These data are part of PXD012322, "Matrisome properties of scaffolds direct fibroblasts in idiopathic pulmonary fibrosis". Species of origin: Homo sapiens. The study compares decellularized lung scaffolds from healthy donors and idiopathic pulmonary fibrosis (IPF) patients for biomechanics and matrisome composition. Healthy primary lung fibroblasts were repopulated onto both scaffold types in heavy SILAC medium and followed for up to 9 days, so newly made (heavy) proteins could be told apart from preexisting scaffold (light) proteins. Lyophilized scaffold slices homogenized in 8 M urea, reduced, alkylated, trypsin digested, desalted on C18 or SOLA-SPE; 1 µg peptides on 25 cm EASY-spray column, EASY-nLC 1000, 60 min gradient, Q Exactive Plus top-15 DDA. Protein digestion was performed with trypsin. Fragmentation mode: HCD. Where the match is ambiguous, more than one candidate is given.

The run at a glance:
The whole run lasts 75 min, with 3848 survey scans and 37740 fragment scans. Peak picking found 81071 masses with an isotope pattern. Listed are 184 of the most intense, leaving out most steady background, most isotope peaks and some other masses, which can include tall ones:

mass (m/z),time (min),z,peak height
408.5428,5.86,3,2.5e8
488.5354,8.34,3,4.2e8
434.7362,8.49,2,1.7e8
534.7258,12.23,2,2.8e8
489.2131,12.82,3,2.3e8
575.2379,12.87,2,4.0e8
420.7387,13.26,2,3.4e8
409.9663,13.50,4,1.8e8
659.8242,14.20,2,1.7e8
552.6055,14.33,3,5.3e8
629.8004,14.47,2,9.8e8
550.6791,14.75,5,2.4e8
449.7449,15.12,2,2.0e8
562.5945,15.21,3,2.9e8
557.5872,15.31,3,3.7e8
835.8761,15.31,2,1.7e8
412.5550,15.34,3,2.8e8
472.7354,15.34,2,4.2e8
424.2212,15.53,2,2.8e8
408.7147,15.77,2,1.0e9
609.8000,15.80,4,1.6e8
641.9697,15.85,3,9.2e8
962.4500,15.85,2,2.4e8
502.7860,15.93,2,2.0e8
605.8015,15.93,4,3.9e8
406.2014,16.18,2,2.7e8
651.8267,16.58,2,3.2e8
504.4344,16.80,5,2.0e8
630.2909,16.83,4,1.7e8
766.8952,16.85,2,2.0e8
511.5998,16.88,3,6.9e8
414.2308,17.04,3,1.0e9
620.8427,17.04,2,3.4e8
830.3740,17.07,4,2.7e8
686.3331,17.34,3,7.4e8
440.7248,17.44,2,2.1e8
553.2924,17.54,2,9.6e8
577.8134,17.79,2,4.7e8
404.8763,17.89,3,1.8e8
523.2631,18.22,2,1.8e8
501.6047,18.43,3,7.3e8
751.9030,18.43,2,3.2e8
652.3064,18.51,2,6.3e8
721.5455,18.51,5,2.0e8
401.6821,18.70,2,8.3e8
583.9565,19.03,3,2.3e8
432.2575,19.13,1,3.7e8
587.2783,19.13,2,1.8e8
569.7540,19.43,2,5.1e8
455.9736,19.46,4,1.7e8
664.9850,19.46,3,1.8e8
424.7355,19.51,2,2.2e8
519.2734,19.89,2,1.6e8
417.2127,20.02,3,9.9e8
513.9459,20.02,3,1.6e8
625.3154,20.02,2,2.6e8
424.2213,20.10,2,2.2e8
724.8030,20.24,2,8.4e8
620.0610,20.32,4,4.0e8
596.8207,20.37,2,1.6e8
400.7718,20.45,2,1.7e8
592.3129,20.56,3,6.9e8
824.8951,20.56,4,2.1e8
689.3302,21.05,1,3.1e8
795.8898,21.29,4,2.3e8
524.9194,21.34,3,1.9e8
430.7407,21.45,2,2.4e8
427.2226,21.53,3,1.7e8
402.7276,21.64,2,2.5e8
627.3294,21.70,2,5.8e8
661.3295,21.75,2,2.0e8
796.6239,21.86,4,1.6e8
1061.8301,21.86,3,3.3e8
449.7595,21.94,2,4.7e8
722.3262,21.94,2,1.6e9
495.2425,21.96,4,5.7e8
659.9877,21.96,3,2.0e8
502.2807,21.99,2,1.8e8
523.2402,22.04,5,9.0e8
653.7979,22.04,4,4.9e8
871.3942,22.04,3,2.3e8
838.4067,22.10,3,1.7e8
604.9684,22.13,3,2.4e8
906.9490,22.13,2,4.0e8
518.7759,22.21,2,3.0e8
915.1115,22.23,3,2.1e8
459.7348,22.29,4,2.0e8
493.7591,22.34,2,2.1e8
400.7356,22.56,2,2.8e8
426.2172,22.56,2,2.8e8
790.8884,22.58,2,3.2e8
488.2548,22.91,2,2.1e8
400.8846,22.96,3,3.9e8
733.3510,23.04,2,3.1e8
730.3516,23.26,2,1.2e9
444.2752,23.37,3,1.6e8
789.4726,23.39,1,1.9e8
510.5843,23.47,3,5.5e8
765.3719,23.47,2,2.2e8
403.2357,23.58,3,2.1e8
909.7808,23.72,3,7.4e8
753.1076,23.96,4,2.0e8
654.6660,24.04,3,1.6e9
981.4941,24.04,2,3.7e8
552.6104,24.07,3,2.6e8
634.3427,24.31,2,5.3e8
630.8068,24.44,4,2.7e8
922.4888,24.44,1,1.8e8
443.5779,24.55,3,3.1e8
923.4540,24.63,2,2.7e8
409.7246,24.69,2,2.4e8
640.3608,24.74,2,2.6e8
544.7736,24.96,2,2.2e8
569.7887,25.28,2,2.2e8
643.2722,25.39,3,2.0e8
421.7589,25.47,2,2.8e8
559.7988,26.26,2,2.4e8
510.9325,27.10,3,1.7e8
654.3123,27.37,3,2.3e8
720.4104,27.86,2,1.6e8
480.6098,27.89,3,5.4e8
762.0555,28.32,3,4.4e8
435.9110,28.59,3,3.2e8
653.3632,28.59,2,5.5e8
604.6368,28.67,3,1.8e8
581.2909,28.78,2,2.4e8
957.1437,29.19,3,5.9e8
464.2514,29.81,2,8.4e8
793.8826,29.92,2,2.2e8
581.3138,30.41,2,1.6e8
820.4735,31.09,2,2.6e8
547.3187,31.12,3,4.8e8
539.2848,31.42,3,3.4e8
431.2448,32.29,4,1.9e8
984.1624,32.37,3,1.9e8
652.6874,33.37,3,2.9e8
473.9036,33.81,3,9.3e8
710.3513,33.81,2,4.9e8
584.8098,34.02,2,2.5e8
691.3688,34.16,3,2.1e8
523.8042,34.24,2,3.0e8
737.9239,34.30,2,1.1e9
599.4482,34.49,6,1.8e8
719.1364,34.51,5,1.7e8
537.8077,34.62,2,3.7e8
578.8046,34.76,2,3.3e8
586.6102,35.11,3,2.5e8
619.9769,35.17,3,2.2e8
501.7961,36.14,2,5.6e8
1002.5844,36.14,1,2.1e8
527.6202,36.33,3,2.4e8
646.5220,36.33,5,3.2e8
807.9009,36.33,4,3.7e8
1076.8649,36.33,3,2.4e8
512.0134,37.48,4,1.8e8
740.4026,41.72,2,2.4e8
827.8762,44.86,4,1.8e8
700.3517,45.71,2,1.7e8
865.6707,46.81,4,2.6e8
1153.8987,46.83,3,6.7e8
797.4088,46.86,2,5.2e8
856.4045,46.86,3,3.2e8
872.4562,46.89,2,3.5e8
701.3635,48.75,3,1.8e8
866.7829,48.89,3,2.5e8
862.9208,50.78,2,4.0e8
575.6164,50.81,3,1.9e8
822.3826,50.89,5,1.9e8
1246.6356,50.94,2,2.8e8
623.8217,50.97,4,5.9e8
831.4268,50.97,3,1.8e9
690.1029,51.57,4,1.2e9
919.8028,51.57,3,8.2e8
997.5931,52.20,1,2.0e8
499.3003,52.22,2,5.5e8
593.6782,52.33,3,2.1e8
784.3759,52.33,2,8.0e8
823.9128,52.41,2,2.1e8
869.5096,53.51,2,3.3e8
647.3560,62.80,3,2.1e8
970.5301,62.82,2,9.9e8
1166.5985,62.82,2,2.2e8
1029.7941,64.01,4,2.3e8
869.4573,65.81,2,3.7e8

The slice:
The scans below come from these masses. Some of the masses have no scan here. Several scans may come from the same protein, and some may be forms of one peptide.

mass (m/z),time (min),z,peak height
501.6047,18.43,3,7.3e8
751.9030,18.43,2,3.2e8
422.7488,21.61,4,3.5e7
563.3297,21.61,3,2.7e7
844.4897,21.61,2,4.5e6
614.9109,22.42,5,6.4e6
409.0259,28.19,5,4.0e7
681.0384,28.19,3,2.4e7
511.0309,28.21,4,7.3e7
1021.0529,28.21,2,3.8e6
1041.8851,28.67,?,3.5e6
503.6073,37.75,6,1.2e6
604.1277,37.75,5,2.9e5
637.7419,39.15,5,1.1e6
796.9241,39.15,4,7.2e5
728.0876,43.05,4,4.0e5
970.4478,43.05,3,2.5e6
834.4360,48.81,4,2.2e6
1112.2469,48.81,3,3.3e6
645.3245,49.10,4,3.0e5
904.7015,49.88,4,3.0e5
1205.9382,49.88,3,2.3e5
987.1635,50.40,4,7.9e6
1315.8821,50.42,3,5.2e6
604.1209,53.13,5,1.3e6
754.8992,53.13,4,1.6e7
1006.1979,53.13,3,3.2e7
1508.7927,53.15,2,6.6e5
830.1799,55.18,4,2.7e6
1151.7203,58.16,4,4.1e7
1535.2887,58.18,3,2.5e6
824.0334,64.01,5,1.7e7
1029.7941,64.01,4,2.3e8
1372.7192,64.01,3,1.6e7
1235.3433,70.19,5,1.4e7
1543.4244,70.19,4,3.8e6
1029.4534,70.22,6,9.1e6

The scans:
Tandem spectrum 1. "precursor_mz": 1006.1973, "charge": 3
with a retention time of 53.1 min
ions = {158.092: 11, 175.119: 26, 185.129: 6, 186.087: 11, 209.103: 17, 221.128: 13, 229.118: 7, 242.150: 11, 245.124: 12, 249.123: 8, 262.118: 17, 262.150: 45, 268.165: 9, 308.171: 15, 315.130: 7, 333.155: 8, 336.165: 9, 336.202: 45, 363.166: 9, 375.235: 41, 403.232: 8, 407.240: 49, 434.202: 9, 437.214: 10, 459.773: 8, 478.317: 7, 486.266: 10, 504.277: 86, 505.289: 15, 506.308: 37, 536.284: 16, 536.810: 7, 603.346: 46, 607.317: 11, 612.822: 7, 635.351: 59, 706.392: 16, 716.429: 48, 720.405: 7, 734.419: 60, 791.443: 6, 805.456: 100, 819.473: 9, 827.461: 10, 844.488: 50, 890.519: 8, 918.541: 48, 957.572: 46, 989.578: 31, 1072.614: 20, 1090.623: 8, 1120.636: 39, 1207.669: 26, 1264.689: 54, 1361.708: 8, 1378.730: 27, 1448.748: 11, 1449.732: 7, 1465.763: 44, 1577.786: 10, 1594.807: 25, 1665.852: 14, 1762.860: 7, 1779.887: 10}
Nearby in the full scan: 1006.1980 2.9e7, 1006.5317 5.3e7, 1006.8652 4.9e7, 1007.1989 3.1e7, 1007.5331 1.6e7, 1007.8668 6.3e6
Top hit: VVHAVEVALATFNAESNGSYLQLVEISR - 99%
From: Alpha-2-HS-glycoprotein (AHSG, P12763, Bos taurus), a common contaminant
Fragment ions: 175.119 (y1), 262.150 (y2), 375.235 (y3), 504.277 (y4), 603.346 (y5), 716.429 (y6), 844.488 (y7), 957.572 (y8), 1120.636 (y9), 1207.669 (y10), 1264.689 (y11), 1378.730 (y12), 1465.763 (y13), 1594.807 (y14), 1665.852 (y15), 1779.887 (y16), 336.202 (b3), 407.240 (b4), 506.308 (b5), 635.351 (b6), 734.419 (b7), 805.456 (b8), 403.232 (b8++), 918.541 (b9), 459.773 (b9++), 989.578 (b10), 1090.623 (b11), 158.092 (y1-NH3), 245.124 (y2-NH3), 486.266 (y4-H2O), 827.461 (y7-NH3), 1361.708 (y12-NH3), 1448.748 (y13-NH3), 1577.786 (y14-NH3), 1762.860 (y16-NH3), 1072.614 (b11-H2O), 536.810 (b11-H2O++), 478.317 (a5), 185.129 (internal AL), 186.087 (internal NA), 209.103 (internal HA), 221.128 (internal TF-CO), 229.118 (internal VE), 242.150 (internal LQ), 249.123 (internal TF), 262.118 (internal FN), 308.171 (internal VHA), 315.130 (internal NAE), 333.155 (internal FNA), 363.166 (internal TFN), 434.202 (internal ATFN), 437.214 (internal HAVE)

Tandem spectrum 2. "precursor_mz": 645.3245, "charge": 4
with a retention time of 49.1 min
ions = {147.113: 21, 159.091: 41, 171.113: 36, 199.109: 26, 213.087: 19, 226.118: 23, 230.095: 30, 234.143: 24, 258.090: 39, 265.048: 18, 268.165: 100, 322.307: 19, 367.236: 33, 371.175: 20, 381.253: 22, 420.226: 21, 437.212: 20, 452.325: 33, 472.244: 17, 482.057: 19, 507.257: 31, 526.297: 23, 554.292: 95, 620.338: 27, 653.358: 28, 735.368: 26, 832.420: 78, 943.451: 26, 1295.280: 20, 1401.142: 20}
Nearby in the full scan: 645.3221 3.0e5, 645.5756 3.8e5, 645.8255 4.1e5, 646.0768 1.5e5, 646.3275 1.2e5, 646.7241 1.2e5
Top hit: VPAGSAAVFPC[+57.0215]IASGYPTPDISWSK - 90%
From: Basement membrane-specific heparan sulfate proteoglycan core protein (HSPG2, P98160)
Fragment ions: 147.113 (y1), 234.143 (y2), 420.226 (y3), 507.257 (y4), 620.338 (y5), 735.368 (y6), 832.420 (y7), 268.165 (b3), 554.292 (b7), 653.358 (b8), 526.297 (a7), 171.113 (internal AV), 199.109 (internal PT), 213.087 (internal PD), 226.118 (internal PAG), 230.095 (internal PC[+57.0215]-CO), 258.090 (internal PC[+57.0215]), 371.175 (internal PC[+57.0215]I), 159.091 (imm(W))

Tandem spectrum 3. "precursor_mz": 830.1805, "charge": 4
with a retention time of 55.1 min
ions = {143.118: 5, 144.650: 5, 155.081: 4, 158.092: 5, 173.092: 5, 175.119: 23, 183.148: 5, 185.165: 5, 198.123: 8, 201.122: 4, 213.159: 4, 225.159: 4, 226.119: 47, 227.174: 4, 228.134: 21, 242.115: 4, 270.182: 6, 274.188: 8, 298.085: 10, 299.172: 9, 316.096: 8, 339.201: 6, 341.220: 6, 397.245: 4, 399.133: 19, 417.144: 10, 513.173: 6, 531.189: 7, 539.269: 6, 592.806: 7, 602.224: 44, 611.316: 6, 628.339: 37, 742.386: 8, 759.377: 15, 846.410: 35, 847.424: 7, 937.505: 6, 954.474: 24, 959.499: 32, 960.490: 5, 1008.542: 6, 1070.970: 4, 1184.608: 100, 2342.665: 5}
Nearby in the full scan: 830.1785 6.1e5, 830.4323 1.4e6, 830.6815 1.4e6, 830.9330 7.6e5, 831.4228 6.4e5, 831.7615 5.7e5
Top hit: C[+39.9949]TATNAAGTTQSHVLLLVQALPQISMPQEVR - 40%; else something else - 60%
From: Basement membrane-specific heparan sulfate proteoglycan core protein (HSPG2, P98160), if the peptide is right
Fragment ions: 175.119 (y1), 274.188 (y2), 628.339 (y5), 759.377 (y6), 846.410 (y7), 959.499 (y8), 1184.608 (y10), 592.806 (y10++), 316.096 (b3), 417.144 (b4), 531.189 (b5), 602.224 (b6), 158.092 (y1-NH3), 611.316 (y5-NH3), 298.085 (b3-H2O), 399.133 (b4-H2O), 513.173 (b5-H2O), 155.081 (internal TA-H2O), 173.092 (internal TA), 185.165 (internal VL-CO), 198.123 (internal PQ-CO), 201.122 (internal IS), 213.159 (internal VL), 226.119 (internal PQ), 227.174 (internal LL), 228.134 (internal VQ), 299.172 (internal VQA), 339.201 (internal LPQ), 341.220 (internal LVQ)

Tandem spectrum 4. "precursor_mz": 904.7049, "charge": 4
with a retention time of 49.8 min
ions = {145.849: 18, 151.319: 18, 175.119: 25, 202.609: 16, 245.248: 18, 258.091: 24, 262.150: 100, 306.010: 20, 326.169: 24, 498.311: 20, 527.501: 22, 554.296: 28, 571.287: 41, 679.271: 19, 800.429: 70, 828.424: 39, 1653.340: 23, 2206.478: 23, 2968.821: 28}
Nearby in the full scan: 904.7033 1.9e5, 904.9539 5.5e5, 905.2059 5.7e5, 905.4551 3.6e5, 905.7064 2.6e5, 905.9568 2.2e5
Top hit: VPAGSAAVFPC[+57.0215]IASGYPTPDISWSKLDGSLPPDSR - 60%; else something else - 40%
From: Basement membrane-specific heparan sulfate proteoglycan core protein (HSPG2, P98160), if the peptide is right
Fragment ions: 175.119 (y1), 262.150 (y2), 571.287 (y5), 828.424 (y8), 554.296 (b7), 800.429 (b9), 258.091 (internal PC[+57.0215])

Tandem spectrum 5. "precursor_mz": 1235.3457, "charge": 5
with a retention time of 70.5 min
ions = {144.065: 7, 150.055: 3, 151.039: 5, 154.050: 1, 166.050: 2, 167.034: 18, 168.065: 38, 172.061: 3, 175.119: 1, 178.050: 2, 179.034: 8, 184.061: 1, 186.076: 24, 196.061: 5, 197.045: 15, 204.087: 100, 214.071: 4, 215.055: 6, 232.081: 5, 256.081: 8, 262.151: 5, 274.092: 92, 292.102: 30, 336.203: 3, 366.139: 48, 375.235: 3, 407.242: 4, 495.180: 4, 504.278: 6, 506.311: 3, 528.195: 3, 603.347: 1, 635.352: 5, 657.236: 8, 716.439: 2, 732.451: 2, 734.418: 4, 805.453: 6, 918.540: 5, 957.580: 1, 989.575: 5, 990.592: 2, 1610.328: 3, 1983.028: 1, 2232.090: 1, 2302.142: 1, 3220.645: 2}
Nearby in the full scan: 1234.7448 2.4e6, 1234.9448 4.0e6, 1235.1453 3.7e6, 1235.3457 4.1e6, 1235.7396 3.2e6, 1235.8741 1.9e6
Top hit: not identified

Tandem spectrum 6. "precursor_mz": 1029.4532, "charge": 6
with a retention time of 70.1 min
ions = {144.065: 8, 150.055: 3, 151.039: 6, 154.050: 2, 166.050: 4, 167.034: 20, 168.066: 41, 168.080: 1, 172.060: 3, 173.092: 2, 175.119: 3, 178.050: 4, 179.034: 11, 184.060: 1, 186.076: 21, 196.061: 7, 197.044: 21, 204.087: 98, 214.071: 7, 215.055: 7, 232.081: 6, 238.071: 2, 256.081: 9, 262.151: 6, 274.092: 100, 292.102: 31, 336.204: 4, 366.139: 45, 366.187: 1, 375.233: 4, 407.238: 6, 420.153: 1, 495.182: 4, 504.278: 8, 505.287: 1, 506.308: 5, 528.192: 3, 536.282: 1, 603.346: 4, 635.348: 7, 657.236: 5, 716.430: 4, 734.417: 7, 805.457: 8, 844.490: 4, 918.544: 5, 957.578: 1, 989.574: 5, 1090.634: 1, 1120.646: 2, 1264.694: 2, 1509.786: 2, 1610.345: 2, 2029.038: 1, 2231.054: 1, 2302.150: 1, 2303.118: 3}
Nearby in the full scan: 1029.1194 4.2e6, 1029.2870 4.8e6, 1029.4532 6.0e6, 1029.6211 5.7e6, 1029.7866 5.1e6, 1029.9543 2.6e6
Top hit: no peptide assigned

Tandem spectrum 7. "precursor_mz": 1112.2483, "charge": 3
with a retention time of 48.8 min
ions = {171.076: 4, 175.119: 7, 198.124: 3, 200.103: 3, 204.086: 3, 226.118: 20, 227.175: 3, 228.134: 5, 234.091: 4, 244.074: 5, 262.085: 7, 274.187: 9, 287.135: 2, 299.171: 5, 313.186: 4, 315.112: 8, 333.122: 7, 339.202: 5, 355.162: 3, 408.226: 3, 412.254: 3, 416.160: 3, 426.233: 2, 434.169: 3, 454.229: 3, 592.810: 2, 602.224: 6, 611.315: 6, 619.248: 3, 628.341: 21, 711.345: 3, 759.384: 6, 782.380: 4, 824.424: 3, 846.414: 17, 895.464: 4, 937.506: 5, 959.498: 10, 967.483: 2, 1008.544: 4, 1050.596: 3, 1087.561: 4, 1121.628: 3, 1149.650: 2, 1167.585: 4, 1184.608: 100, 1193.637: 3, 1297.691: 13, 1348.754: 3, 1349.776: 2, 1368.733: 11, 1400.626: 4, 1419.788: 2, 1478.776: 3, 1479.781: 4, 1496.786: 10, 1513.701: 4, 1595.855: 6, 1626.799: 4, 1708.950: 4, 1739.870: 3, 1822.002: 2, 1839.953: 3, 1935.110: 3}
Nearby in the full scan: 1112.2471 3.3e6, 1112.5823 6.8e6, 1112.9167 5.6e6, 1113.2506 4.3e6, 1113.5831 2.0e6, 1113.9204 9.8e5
Top hit: C[+57.0215]TATNAAGTTQSHVLLLVQALPQISMPQEVR - 99%
From: Basement membrane-specific heparan sulfate proteoglycan core protein (HSPG2, P98160)
Fragment ions: 175.119 (y1), 274.187 (y2), 628.341 (y5), 759.384 (y6), 846.414 (y7), 959.498 (y8), 1087.561 (y9), 1184.608 (y10), 592.810 (y10++), 1297.691 (y11), 1368.733 (y12), 1496.786 (y13), 1595.855 (y14), 1708.950 (y15), 1822.002 (y16), 1935.110 (y17), 262.085 (b2), 333.122 (b3), 434.169 (b4), 619.248 (b6), 1400.626 (b14), 1513.701 (b15), 1626.799 (b16), 1739.870 (b17), 611.315 (y5-NH3), 1167.585 (y10-NH3), 1478.776 (y13-H2O), 244.074 (b2-H2O), 315.112 (b3-H2O), 416.160 (b4-H2O), 602.224 (b6-NH3), 234.091 (a2), 198.124 (internal PQ-CO), 200.103 (internal QA), 226.118 (internal PQ), 227.175 (internal LL), 228.134 (internal VQ), 287.135 (internal ATN), 299.171 (internal VQA), 313.186 (internal QAL), 339.202 (internal LPQ), 355.162 (internal PQE), 412.254 (internal LVQA), 426.233 (internal PQIS), 454.229 (internal PQEV), 1479.781 (y13-H2O isotope)

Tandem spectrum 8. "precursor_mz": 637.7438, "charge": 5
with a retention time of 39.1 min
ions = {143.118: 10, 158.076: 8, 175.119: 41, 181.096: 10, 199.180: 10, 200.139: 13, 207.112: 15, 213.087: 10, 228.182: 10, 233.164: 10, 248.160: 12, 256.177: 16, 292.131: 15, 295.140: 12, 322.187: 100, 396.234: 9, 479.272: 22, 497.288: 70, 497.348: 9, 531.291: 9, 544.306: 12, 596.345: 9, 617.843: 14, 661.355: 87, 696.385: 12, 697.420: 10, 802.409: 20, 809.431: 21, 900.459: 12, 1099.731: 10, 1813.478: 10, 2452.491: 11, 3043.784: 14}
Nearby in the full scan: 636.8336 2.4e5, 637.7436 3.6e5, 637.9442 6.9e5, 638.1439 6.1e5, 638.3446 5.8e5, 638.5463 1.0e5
Top hit: RVPGSPTNLANRQPDFISFGLVGGRPEFR - 90%
From: Basement membrane-specific heparan sulfate proteoglycan core protein (HSPG2, P98160)
Fragment ions: 175.119 (y1), 322.187 (y2), 544.306 (y10++), 617.843 (y11++), 661.355 (y12++), 256.177 (b2), 497.288 (b5), 809.431 (b8), 696.385 (b13++), 802.409 (b15++), 900.459 (y8-NH3), 479.272 (b5-H2O), 228.182 (a2), 213.087 (internal PD), 292.131 (internal SFG)

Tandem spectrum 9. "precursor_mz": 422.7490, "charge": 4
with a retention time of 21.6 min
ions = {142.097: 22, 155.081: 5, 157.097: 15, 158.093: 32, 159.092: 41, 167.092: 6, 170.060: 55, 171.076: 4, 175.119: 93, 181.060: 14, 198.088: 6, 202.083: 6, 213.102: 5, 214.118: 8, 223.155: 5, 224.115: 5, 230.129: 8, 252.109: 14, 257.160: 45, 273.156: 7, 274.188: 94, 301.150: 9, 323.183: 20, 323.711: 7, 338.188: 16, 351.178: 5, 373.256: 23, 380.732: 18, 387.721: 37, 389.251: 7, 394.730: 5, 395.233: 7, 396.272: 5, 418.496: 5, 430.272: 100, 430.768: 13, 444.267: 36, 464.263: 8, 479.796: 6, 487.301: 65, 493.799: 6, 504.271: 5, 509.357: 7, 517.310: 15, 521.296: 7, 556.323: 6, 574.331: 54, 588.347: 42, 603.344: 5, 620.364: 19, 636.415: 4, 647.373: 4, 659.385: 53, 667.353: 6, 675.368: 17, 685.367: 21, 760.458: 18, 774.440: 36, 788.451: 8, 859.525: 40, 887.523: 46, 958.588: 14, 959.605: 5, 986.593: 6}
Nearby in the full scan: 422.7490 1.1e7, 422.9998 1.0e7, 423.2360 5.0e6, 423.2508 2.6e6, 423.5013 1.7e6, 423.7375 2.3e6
Top hit: VGGHLRPGIVQSGGVVR - 99%
From: Basement membrane-specific heparan sulfate proteoglycan core protein (HSPG2, P98160)
Fragment ions: 175.119 (y1), 274.188 (y2), 373.256 (y3), 430.272 (y4), 487.301 (y5), 574.331 (y6), 157.097 (b2), 214.118 (b3), 351.178 (b4), 464.263 (b5), 620.364 (b6), 774.440 (b8), 387.721 (b8++), 887.523 (b9), 444.267 (b9++), 986.593 (b10), 493.799 (b10++), 158.093 (y1-NH3), 257.160 (y2-NH3), 556.323 (y6-H2O), 685.367 (y7-NH3), 603.344 (b6-NH3), 323.183 (a4), 859.525 (a9), 418.496 (precursor-NH3++++), 155.081 (internal PG), 202.083 (internal SGG), 252.109 (internal GGH), 301.150 (internal SGGV)

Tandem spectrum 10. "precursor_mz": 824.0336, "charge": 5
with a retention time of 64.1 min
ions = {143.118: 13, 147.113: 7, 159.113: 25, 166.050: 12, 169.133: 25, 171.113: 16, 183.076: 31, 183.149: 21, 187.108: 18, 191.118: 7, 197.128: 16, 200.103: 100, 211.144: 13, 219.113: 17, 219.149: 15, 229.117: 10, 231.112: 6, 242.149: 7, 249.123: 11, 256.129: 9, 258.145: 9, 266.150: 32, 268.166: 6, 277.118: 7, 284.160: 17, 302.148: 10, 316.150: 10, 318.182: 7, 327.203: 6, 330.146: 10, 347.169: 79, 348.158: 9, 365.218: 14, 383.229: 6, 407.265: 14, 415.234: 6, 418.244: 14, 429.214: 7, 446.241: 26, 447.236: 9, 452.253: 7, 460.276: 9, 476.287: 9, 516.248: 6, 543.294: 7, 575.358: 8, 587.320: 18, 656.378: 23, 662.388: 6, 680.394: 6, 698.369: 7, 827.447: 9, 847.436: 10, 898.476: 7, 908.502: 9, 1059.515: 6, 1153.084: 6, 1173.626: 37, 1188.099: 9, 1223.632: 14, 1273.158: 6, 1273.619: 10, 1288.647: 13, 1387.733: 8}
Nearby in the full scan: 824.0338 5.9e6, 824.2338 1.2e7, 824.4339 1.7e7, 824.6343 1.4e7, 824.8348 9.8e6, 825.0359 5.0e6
Top hit: AQFVPLPVSVSVEFAVAATDC[+57.0215]IAKEVVDPTKC[+57.0215]NLLAEK - 90%
From: Alpha-2-HS-glycoprotein (AHSG, P12763, Bos taurus), a common contaminant
Fragment ions: 147.113 (y1), 460.276 (y4), 847.436 (y7), 1173.626 (y10), 587.320 (y10++), 1288.647 (y11), 1387.733 (y12), 1188.099 (y21++), 1223.632 (y22++), 1273.158 (y23++), 200.103 (b2), 347.169 (b3), 446.241 (b4), 543.294 (b5), 656.378 (b6), 258.145 (y2-H2O), 183.076 (b2-NH3), 330.146 (b3-NH3), 429.214 (b4-NH3), 418.244 (a4), 143.118 (internal AV-CO), 159.113 (internal VS-CO), 169.133 (internal VP-CO), 171.113 (internal AV), 183.149 (internal PL-CO), 187.108 (internal VS), 191.118 (internal FA-CO), 197.128 (internal VP), 211.144 (internal PL), 219.113 (internal FA), 229.117 (internal VE), 242.149 (internal AVA), 249.123 (internal EF-CO), 266.150 (internal PVS-H2O), 277.118 (internal EF), 284.160 (internal PVS), 316.150 (internal SVE), 318.182 (internal FAV), 327.203 (internal PTK), 348.158 (internal EFA), 383.229 (internal PVSV), 407.265 (internal VPLP)

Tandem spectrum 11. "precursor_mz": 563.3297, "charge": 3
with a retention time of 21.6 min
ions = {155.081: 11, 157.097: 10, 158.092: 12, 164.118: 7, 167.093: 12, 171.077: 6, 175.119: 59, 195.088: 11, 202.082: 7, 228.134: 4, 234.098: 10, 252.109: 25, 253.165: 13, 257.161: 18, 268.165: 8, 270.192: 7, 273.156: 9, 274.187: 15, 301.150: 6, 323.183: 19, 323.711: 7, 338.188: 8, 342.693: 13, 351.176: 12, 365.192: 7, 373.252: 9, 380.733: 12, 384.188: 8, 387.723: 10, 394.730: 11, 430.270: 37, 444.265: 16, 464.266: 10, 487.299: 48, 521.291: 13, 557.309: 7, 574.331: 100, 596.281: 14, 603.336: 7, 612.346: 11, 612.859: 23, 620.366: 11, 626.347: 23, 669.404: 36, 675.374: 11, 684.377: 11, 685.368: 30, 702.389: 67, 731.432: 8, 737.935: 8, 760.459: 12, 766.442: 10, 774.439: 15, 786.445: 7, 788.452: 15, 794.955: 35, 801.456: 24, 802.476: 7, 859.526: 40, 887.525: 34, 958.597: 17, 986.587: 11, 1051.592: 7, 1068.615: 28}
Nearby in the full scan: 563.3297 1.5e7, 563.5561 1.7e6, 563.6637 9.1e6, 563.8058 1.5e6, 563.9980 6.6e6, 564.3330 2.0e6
Same neutral mass as scan 9, in a different charge state and at about the same time. Shared peaks include that scan's b9++, b10, y1, y2, y3, y4, y5 and y6.
Top hit: VGGHLRPGIVQSGGVVR - 99%
From: Basement membrane-specific heparan sulfate proteoglycan core protein (HSPG2, P98160)
Fragment ions: 175.119 (y1), 274.187 (y2), 373.252 (y3), 430.270 (y4), 487.299 (y5), 574.331 (y6), 702.389 (y7), 801.456 (y8), 1068.615 (y11), 612.859 (y12++), 669.404 (y13++), 737.935 (y14++), 766.442 (y15++), 794.955 (y16++), 157.097 (b2), 351.176 (b4), 464.266 (b5), 620.366 (b6), 774.439 (b8), 387.723 (b8++), 887.525 (b9), 444.265 (b9++), 986.587 (b10), 158.092 (y1-NH3), 257.161 (y2-NH3), 557.309 (y6-NH3), 684.377 (y7-H2O), 685.368 (y7-NH3), 342.693 (y7-H2O++), 1051.592 (y11-NH3), 786.445 (y16-NH3++), 603.336 (b6-NH3), 323.183 (a4), 859.526 (a9), 958.597 (a10), 155.081 (internal PG), 167.093 (internal GH-CO), 195.088 (internal GH), 202.082 (internal SGG), 228.134 (internal VQ), 252.109 (internal GGH), 268.165 (internal PGI), 270.192 (internal LR), 301.150 (internal SGGV), 365.192 (internal GGHL)

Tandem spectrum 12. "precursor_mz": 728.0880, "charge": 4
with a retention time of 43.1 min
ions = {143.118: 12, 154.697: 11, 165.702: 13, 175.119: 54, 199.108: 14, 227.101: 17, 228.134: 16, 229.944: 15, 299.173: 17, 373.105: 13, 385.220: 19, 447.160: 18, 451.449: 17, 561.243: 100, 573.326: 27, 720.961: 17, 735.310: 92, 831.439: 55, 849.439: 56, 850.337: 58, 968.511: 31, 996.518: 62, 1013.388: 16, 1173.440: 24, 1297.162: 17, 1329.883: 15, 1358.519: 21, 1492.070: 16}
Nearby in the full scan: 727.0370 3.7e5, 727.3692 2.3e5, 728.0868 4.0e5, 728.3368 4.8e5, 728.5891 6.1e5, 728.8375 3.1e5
Top hit: RLDLTYSFLGSQGIGQC[+57.0215]YDSSPC[+57.0215]ER - 90%
From: Basement membrane-specific heparan sulfate proteoglycan core protein (HSPG2, P98160)
Fragment ions: 175.119 (y1), 561.243 (y4), 735.310 (y6), 850.337 (y7), 1013.388 (y8), 1173.440 (y9), 1358.519 (y11), 385.220 (b3), 849.439 (b7), 996.518 (b8), 447.160 (y3-NH3), 831.439 (b7-H2O), 228.134 (internal GIG), 299.173 (internal QGI)

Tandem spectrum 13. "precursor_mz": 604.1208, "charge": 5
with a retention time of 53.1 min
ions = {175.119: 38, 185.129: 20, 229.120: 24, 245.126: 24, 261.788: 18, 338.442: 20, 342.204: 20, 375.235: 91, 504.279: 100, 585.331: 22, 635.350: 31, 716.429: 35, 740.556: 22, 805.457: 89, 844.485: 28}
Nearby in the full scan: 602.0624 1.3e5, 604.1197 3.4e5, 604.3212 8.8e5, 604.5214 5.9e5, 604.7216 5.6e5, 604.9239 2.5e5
The same neutral mass as scan 1, at another charge and at about the same time. Recurring here: scan 1's b6, b8, y1, y3, y4, y6 and y7.
Top hit: VVHAVEVALATFNAESNGSYLQLVEISR - 90%
From: Alpha-2-HS-glycoprotein (AHSG, P12763, Bos taurus), a common contaminant
Fragment ions: 175.119 (y1), 375.235 (y3), 504.279 (y4), 716.429 (y6), 844.485 (y7), 635.350 (b6), 805.457 (b8), 245.126 (y2-NH3), 585.331 (y5-H2O), 185.129 (internal AL), 229.120 (internal VE), 342.204 (internal LVE)

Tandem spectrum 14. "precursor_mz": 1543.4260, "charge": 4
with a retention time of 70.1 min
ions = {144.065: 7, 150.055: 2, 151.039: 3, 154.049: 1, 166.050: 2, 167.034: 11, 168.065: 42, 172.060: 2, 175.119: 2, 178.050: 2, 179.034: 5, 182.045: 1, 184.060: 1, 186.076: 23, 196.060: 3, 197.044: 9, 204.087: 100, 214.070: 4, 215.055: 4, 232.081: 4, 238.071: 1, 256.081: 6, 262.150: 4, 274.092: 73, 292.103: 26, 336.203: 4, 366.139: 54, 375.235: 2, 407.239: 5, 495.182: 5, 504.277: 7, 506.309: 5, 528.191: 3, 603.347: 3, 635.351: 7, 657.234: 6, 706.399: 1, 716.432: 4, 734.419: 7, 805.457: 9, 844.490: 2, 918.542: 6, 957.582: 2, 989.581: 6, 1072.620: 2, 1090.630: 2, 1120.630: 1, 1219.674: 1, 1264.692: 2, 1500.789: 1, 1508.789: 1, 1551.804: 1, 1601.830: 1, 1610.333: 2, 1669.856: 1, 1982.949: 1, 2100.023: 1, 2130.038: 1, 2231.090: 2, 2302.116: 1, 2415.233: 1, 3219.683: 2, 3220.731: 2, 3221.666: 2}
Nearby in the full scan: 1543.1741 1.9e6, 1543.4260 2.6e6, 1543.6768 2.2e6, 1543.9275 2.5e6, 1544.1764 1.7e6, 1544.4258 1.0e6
Top hit: VVHAVEVALATFNAESN[+3152.0955]GSYLQLVEISR at M+2 - 90%
From: Alpha-2-HS-glycoprotein (AHSG, P12763, Bos taurus), a common contaminant
Fragment ions: 175.119 (y1), 262.150 (y2), 375.235 (y3), 504.277 (y4), 603.347 (y5), 716.432 (y6), 844.490 (y7), 957.582 (y8), 1120.630 (y9), 1264.692 (y11), 336.203 (b3), 407.239 (b4), 506.309 (b5), 635.351 (b6), 734.419 (b7), 805.457 (b8), 918.542 (b9), 989.581 (b10), 1090.630 (b11), 1551.804 (b15), 1072.620 (b11-H2O), 1219.674 (b12-H2O), 144.065 (HexNAc fragment), 168.065 (HexNAc-2H2O), 186.076 (HexNAc-H2O), 204.087 (HexNAc), 274.092 (NeuAc-H2O), 292.103 (NeuAc), 366.139 (HexHexNAc), 528.191 (Hex2HexNAc), 657.234 (HexHexNAcNeuAc), 1508.789 (Y0++), 1610.333 (Y1++), 3219.683 (Y1)

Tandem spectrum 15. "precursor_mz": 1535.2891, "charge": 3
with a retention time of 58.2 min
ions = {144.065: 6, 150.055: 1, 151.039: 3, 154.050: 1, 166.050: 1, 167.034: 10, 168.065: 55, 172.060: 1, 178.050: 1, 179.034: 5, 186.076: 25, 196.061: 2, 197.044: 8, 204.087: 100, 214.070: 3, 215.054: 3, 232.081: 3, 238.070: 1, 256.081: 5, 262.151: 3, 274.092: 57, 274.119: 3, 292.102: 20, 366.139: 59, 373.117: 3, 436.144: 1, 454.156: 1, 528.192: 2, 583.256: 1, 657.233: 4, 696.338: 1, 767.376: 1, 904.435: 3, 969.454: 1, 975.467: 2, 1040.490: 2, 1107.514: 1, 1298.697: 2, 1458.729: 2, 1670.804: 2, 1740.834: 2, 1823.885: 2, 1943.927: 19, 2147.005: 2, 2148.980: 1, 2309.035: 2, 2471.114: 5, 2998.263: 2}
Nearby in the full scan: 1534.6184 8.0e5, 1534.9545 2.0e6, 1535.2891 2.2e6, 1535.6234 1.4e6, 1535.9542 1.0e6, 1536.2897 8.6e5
Top hit: LC[+57.0215]PDC[+57.0215]PLLAPLN[+2861.0001]DSR at M+2 - 90%
From: Alpha-2-HS-glycoprotein (AHSG, P12763, Bos taurus), a common contaminant
Fragment ions: 262.151 (y2), 274.119 (b2), 969.454 (b8), 1040.490 (b9), 144.065 (HexNAc fragment), 168.065 (HexNAc-2H2O), 186.076 (HexNAc-H2O), 204.087 (HexNAc), 274.092 (NeuAc-H2O), 292.102 (NeuAc), 366.139 (HexHexNAc), 528.192 (Hex2HexNAc), 657.233 (HexHexNAcNeuAc), 1740.834 (Y0), 1943.927 (Y1), 2147.005 (Y2), 2309.035 (Y3), 2471.114 (Y4), 373.117 (internal C[+57.0215]PD), 583.256 (internal PDC[+57.0215]PL), 696.338 (internal PDC[+57.0215]PLL)

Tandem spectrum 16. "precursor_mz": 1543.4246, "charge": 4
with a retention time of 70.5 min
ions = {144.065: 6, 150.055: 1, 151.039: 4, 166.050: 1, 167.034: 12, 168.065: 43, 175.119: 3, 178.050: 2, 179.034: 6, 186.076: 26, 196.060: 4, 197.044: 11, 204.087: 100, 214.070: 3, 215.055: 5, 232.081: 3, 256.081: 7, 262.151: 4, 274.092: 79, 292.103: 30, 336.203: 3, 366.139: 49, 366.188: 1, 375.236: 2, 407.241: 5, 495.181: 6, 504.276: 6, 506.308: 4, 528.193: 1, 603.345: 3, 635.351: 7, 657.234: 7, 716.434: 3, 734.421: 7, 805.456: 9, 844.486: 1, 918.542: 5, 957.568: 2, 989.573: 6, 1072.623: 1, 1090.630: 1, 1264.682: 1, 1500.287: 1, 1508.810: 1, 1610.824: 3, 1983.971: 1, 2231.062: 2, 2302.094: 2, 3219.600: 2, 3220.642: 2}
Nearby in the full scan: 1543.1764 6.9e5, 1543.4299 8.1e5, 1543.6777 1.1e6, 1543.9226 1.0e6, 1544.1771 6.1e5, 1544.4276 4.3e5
Top hit: VVHAVEVALATFNAESN[+3152.0955]GSYLQLVEISR at M+2 - 90%
From: Alpha-2-HS-glycoprotein (AHSG, P12763, Bos taurus), a common contaminant
Fragment ions: 175.119 (y1), 262.151 (y2), 375.236 (y3), 504.276 (y4), 603.345 (y5), 716.434 (y6), 844.486 (y7), 957.568 (y8), 1264.682 (y11), 336.203 (b3), 407.241 (b4), 506.308 (b5), 635.351 (b6), 734.421 (b7), 805.456 (b8), 918.542 (b9), 989.573 (b10), 1090.630 (b11), 1072.623 (b11-H2O), 144.065 (HexNAc fragment), 168.065 (HexNAc-2H2O), 186.076 (HexNAc-H2O), 204.087 (HexNAc), 274.092 (NeuAc-H2O), 292.103 (NeuAc), 366.139 (HexHexNAc), 528.193 (Hex2HexNAc), 657.234 (HexHexNAcNeuAc), 1508.810 (Y0++), 3219.600 (Y1)

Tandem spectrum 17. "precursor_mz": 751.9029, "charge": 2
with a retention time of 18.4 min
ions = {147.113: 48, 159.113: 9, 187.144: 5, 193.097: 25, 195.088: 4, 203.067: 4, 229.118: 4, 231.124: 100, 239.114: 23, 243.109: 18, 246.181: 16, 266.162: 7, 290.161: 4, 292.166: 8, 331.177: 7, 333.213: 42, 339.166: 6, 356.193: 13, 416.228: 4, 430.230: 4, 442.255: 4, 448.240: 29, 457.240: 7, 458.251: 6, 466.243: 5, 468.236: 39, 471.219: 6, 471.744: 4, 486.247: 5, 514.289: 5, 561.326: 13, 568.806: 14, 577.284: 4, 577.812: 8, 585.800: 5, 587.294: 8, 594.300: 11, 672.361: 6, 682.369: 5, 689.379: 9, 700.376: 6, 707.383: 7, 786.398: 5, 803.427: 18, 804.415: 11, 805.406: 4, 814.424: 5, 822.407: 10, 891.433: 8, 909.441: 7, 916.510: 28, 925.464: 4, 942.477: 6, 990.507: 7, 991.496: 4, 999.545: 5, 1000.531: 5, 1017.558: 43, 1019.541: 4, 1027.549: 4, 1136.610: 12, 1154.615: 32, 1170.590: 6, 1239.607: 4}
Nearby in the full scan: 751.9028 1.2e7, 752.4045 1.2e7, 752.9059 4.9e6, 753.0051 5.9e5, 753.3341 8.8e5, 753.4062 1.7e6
Top hit: GYKHTLNQIDSVK - 99%
From: Alpha-2-HS-glycoprotein (AHSG, P12763, Bos taurus), a common contaminant
Fragment ions: 147.113 (y1), 246.181 (y2), 333.213 (y3), 448.240 (y4), 561.326 (y5), 689.379 (y6), 803.427 (y7), 916.510 (y8), 1017.558 (y9), 1154.615 (y10), 577.812 (y10++), 486.247 (b4), 587.294 (b5), 700.376 (b6), 814.424 (b7), 942.477 (b8), 471.744 (b8++), 1170.590 (b10), 585.800 (b10++), 430.230 (y4-H2O), 672.361 (y6-NH3), 786.398 (y7-NH3), 999.545 (y9-H2O), 1000.531 (y9-NH3), 1136.610 (y10-H2O), 568.806 (y10-H2O++), 331.177 (b3-H2O), 468.236 (b4-H2O), 682.369 (b6-H2O), 577.284 (b10-NH3++), 1239.607 (b11-H2O), 193.097 (a2), 458.251 (a4), 203.067 (internal DS), 229.118 (internal ID), 239.114 (internal HT), 243.109 (internal NQ), 266.162 (internal KH), 292.166 (internal YK), 356.193 (internal LNQ), 457.240 (internal TLNQ), 466.243 (internal HTLN), 471.219 (internal NQID)

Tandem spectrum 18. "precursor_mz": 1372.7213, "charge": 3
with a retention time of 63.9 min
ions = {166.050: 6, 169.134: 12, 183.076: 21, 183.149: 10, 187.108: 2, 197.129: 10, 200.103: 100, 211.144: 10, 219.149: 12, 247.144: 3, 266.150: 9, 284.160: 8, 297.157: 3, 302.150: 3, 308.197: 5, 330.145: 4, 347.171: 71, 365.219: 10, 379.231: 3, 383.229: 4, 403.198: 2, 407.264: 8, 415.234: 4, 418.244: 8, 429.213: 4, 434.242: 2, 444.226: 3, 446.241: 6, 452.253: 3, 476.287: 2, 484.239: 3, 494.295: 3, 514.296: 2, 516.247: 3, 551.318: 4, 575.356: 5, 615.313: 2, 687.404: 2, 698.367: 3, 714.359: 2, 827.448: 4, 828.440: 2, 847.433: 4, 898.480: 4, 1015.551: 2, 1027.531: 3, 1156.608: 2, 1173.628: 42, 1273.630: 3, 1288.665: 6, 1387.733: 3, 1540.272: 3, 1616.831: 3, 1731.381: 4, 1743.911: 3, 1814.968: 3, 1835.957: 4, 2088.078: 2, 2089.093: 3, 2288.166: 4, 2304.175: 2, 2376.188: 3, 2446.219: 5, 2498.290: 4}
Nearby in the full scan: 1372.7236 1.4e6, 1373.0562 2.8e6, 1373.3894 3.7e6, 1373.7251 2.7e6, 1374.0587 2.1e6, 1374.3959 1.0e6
Same neutral mass as scan 10, in a different charge state and at about the same time. Shared peaks include that scan's b2, b3, b4, y7, y10, y11 and y12.
Top hit: AQFVPLPVSVSVEFAVAATDC[+57.0215]IAKEVVDPTKC[+57.0215]NLLAEK - 90%
From: Alpha-2-HS-glycoprotein (AHSG, P12763, Bos taurus), a common contaminant
Fragment ions: 687.404 (y6), 847.433 (y7), 1173.628 (y10), 1288.665 (y11), 1387.733 (y12), 1814.968 (y16), 2088.078 (y18), 2304.175 (y20), 2446.219 (y22), 1835.957 (y34++), 200.103 (b2), 347.171 (b3), 446.241 (b4), 1156.608 (y10-NH3), 183.076 (b2-NH3), 330.145 (b3-NH3), 429.213 (b4-NH3), 418.244 (a4), 169.134 (internal VP-CO), 183.149 (internal PL-CO), 187.108 (internal VS), 197.129 (internal VP), 211.144 (internal PL), 219.149 (internal FV-CO), 247.144 (internal FV), 266.150 (internal PVS-H2O), 284.160 (internal PVS), 308.197 (internal PLP), 383.229 (internal PVSV), 407.264 (internal VPLP), 494.295 (internal PLPVS), 714.359 (internal PTKC[+57.0215]NL), 2089.093 (y18 isotope)

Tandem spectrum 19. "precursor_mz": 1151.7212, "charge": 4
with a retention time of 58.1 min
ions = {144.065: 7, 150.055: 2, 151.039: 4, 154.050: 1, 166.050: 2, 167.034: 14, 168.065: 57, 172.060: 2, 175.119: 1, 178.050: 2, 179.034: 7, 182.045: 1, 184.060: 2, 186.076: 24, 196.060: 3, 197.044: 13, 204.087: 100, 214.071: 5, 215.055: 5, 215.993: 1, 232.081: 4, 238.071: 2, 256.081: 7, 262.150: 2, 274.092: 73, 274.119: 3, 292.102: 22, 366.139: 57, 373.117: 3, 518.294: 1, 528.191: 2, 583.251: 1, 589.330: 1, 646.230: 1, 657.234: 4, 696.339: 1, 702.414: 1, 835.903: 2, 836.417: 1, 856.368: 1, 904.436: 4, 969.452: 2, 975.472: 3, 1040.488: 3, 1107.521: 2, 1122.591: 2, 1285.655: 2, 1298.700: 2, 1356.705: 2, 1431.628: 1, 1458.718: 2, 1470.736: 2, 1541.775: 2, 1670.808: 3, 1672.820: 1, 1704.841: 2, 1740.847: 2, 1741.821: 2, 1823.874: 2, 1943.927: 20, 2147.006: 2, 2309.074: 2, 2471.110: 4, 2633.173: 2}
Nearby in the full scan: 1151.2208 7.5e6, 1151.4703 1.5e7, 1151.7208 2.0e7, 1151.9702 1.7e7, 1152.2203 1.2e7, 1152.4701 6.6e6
Top hit: LC[+57.0215]PDC[+57.0215]PLLAPLN[+2861.0001]DSR at M+2 - 90%
From: Alpha-2-HS-glycoprotein (AHSG, P12763, Bos taurus), a common contaminant
Fragment ions: 175.119 (y1), 262.150 (y2), 274.119 (b2), 646.230 (b5), 856.368 (b7), 969.452 (b8), 1040.488 (b9), 144.065 (HexNAc fragment), 168.065 (HexNAc-2H2O), 186.076 (HexNAc-H2O), 204.087 (HexNAc), 274.092 (NeuAc-H2O), 292.102 (NeuAc), 366.139 (HexHexNAc), 528.191 (Hex2HexNAc), 657.234 (HexHexNAcNeuAc), 1740.847 (Y0), 1943.927 (Y1), 2147.006 (Y2), 2471.110 (Y4), 2633.173 (Y5), 373.117 (internal C[+57.0215]PD), 583.251 (internal PDC[+57.0215]PL), 696.339 (internal PDC[+57.0215]PLL)

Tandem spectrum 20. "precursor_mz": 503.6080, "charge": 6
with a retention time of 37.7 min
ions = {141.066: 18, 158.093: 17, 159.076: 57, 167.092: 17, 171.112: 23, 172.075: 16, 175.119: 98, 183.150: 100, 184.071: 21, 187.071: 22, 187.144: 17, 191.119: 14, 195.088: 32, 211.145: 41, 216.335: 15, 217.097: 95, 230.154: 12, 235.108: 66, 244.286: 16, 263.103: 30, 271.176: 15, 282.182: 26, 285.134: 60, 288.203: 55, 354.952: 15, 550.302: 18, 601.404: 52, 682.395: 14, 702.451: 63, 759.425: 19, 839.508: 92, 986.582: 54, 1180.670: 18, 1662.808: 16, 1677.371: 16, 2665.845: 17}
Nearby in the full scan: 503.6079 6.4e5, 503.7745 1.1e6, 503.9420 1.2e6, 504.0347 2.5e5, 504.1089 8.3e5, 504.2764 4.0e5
Top hit: FDAGSGMATIRHPTPLALGHFHTVTLLR - 90%
From: Basement membrane-specific heparan sulfate proteoglycan core protein (HSPG2, P98160)
Fragment ions: 175.119 (y1), 288.203 (y2), 601.404 (y5), 702.451 (y6), 839.508 (y7), 986.582 (y8), 1180.670 (y10), 263.103 (b2), 158.093 (y1-NH3), 271.176 (y2-NH3), 235.108 (a2), 159.076 (internal DA-CO), 167.092 (internal GH-CO), 171.112 (internal LG), 183.150 (internal PL-CO), 187.071 (internal DA), 195.088 (internal GH), 211.145 (internal PL), 282.182 (internal PLA), 285.134 (internal HF)

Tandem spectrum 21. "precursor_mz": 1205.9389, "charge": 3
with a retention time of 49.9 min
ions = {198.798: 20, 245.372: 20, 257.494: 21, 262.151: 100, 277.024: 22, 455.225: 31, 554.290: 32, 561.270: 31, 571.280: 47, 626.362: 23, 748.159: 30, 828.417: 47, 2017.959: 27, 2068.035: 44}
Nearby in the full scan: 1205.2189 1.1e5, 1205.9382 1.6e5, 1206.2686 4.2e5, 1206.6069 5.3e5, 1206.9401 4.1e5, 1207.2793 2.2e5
Top hit: VPAGSAAVFPC[+57.0215]IASGYPTPDISWSKLDGSLPPDSR - 60%; else something else - 40%
From: Basement membrane-specific heparan sulfate proteoglycan core protein (HSPG2, P98160), if the peptide is right
Fragment ions: 262.151 (y2), 571.280 (y5), 828.417 (y8), 2068.035 (y19), 554.290 (b7), 455.225 (internal PAGSAA)

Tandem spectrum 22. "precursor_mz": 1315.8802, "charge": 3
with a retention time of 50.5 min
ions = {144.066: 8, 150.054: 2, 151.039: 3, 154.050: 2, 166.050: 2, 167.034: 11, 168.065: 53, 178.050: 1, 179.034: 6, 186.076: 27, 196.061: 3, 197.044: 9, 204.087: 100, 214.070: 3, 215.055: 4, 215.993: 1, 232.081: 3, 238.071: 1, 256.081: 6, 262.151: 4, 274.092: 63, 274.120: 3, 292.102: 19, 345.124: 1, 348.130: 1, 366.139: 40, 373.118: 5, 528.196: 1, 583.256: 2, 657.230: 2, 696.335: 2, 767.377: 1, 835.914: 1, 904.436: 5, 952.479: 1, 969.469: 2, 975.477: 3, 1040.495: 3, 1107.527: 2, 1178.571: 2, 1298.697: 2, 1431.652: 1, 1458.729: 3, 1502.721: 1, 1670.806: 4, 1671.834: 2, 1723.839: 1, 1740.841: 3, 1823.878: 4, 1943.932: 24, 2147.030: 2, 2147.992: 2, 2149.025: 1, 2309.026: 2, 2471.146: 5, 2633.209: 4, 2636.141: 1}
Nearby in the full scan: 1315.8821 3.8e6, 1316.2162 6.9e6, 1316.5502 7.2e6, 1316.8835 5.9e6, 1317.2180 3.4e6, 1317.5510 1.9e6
Top hit: LC[+57.0215]PDC[+57.0215]PLLAPLN[+2204.7724]DSR - 90%
From: Alpha-2-HS-glycoprotein (AHSG, P12763, Bos taurus), a common contaminant
Fragment ions: 262.151 (y2), 274.120 (b2), 969.469 (b8), 1040.495 (b9), 144.066 (HexNAc fragment), 168.065 (HexNAc-2H2O), 186.076 (HexNAc-H2O), 204.087 (HexNAc), 274.092 (NeuAc-H2O), 292.102 (NeuAc), 366.139 (HexHexNAc), 528.196 (Hex2HexNAc), 657.230 (HexHexNAcNeuAc), 1740.841 (Y0), 1943.932 (Y1), 2147.030 (Y2), 2309.026 (Y3), 2471.146 (Y4), 2633.209 (Y5), 373.118 (internal C[+57.0215]PD), 583.256 (internal PDC[+57.0215]PL), 696.335 (internal PDC[+57.0215]PLL)

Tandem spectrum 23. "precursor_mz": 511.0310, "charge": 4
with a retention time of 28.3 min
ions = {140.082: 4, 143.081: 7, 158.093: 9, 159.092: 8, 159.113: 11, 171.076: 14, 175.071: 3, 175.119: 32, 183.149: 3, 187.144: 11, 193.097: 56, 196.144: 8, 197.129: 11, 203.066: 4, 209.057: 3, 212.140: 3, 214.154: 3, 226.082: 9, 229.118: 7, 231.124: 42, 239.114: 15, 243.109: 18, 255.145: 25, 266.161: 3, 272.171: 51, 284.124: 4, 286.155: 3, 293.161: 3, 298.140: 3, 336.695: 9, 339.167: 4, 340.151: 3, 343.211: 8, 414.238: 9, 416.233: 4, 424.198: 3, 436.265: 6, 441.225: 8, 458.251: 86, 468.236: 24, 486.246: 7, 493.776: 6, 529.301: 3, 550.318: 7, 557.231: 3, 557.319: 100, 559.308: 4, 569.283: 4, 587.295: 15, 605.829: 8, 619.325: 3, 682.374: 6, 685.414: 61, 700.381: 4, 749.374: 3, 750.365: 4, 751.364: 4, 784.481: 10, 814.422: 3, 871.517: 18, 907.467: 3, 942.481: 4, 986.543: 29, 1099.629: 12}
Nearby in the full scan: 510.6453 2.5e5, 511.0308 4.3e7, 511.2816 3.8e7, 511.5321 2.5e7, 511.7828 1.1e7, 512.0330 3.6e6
Relative to scan 17, the neutral mass is about 538.30 Da heavier. The peaks in common include that scan's b4, b5, b6, b7 and b8. Shifted by that mass: that scan's y1 to 685.414 (y5 here), y2 to 784.481 (y6 here), y3 to 871.517 (y7 here), y4 to 986.543 (y8 here), y5 to 1099.629 (y9 here).
Top hit: GYKHTLNQIDSVKVWPR - 99%
From: Alpha-2-HS-glycoprotein (AHSG, P12763, Bos taurus), a common contaminant
Fragment ions: 175.119 (y1), 272.171 (y2), 458.251 (y3), 557.319 (y4), 685.414 (y5), 343.211 (y5++), 784.481 (y6), 871.517 (y7), 436.265 (y7++), 986.543 (y8), 493.776 (y8++), 1099.629 (y9), 550.318 (y9++), 486.246 (b4), 587.295 (b5), 700.381 (b6), 814.422 (b7), 942.481 (b8), 158.093 (y1-NH3), 255.145 (y2-NH3), 441.225 (y3-NH3), 605.829 (y10-NH3++), 468.236 (b4-H2O), 569.283 (b5-H2O), 682.374 (b6-H2O), 193.097 (a2), 175.071 (internal DS-CO), 203.066 (internal DS), 229.118 (internal ID), 239.114 (internal HT), 243.109 (internal NQ), 266.161 (internal KH), 286.155 (internal VW), 159.092 (imm(W))

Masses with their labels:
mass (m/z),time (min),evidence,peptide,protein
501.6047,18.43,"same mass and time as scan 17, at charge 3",GYKHTLNQIDSVK,"AHSG of Bos taurus, a contaminant"
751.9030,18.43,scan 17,GYKHTLNQIDSVK,"AHSG of Bos taurus, a contaminant"
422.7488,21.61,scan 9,VGGHLRPGIVQSGGVVR,HSPG2
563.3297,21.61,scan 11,VGGHLRPGIVQSGGVVR,HSPG2
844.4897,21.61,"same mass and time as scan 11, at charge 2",VGGHLRPGIVQSGGVVR,HSPG2
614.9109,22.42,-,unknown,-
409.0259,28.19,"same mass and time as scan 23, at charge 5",GYKHTLNQIDSVKVWPR,"AHSG of Bos taurus, a contaminant"
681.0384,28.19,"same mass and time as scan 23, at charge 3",GYKHTLNQIDSVKVWPR,"AHSG of Bos taurus, a contaminant"
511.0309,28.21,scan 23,GYKHTLNQIDSVKVWPR,"AHSG of Bos taurus, a contaminant"
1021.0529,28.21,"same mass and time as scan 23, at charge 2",GYKHTLNQIDSVKVWPR,"AHSG of Bos taurus, a contaminant"
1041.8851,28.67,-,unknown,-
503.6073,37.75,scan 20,FDAGSGMATIRHPTPLALGHFHTVTLLR,HSPG2
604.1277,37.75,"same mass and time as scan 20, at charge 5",FDAGSGMATIRHPTPLALGHFHTVTLLR,HSPG2
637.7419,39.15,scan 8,RVPGSPTNLANRQPDFISFGLVGGRPEFR,HSPG2
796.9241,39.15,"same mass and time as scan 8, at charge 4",RVPGSPTNLANRQPDFISFGLVGGRPEFR,HSPG2
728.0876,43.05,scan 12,RLDLTYSFLGSQGIGQC[+57.0215]YDSSPC[+57.0215]ER,HSPG2
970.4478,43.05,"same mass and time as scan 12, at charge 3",RLDLTYSFLGSQGIGQC[+57.0215]YDSSPC[+57.0215]ER,HSPG2
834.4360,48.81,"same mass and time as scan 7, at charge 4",C[+57.0215]TATNAAGTTQSHVLLLVQALPQISMPQEVR,HSPG2
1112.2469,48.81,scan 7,C[+57.0215]TATNAAGTTQSHVLLLVQALPQISMPQEVR,HSPG2
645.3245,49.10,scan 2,VPAGSAAVFPC[+57.0215]IASGYPTPDISWSK,HSPG2
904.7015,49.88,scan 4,VPAGSAAVFPC[+57.0215]IASGYPTPDISWSKLDGSLPPDSR (uncertain),"HSPG2, if the peptide is right"
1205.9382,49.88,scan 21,VPAGSAAVFPC[+57.0215]IASGYPTPDISWSKLDGSLPPDSR (uncertain),"HSPG2, if the peptide is right"
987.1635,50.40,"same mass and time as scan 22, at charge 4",LC[+57.0215]PDC[+57.0215]PLLAPLN[+2204.7724]DSR,"AHSG of Bos taurus, a contaminant"
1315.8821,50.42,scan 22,LC[+57.0215]PDC[+57.0215]PLLAPLN[+2204.7724]DSR,"AHSG of Bos taurus, a contaminant"
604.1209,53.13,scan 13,VVHAVEVALATFNAESNGSYLQLVEISR,"AHSG of Bos taurus, a contaminant"
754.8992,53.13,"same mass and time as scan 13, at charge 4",VVHAVEVALATFNAESNGSYLQLVEISR,"AHSG of Bos taurus, a contaminant"
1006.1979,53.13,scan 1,VVHAVEVALATFNAESNGSYLQLVEISR,"AHSG of Bos taurus, a contaminant"
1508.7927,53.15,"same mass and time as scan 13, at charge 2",VVHAVEVALATFNAESNGSYLQLVEISR,"AHSG of Bos taurus, a contaminant"
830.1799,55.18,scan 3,C[+39.9949]TATNAAGTTQSHVLLLVQALPQISMPQEVR (only a guess),"HSPG2, if the peptide is right"
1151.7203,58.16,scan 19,LC[+57.0215]PDC[+57.0215]PLLAPLN[+2861.0001]DSR at M+2,"AHSG of Bos taurus, a contaminant"
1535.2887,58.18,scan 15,LC[+57.0215]PDC[+57.0215]PLLAPLN[+2861.0001]DSR at M+2,"AHSG of Bos taurus, a contaminant"
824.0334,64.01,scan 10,AQFVPLPVSVSVEFAVAATDC[+57.0215]IAKEVVDPTKC[+57.0215]NLLAEK,"AHSG of Bos taurus, a contaminant"
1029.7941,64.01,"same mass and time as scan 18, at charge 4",AQFVPLPVSVSVEFAVAATDC[+57.0215]IAKEVVDPTKC[+57.0215]NLLAEK,"AHSG of Bos taurus, a contaminant"
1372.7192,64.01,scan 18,AQFVPLPVSVSVEFAVAATDC[+57.0215]IAKEVVDPTKC[+57.0215]NLLAEK,"AHSG of Bos taurus, a contaminant"
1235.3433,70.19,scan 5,unknown,-
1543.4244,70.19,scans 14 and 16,VVHAVEVALATFNAESN[+3152.0955]GSYLQLVEISR at M+2,"AHSG of Bos taurus, a contaminant"
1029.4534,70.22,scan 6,unknown,-

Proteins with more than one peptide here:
- Scans 1, 10, 13, 14, 15, 16, 17, 18, 19, 22 and 23: 5 peptides of Alpha-2-HS-glycoprotein (AHSG, P12763, Bos taurus), a common contaminant. These scans cover residues 55-71 and 145-225 of its 359 residues.
- Scans 2, 7, 8, 9, 11, 12 and 20: 6 peptides of Basement membrane-specific heparan sulfate proteoglycan core protein (HSPG2, P98160). These scans cover residues 3525-3541, 3555-3610, 3708-3764 and 4086-4110 of its 4391 residues. Scans 3, 4 and 21 may belong here too.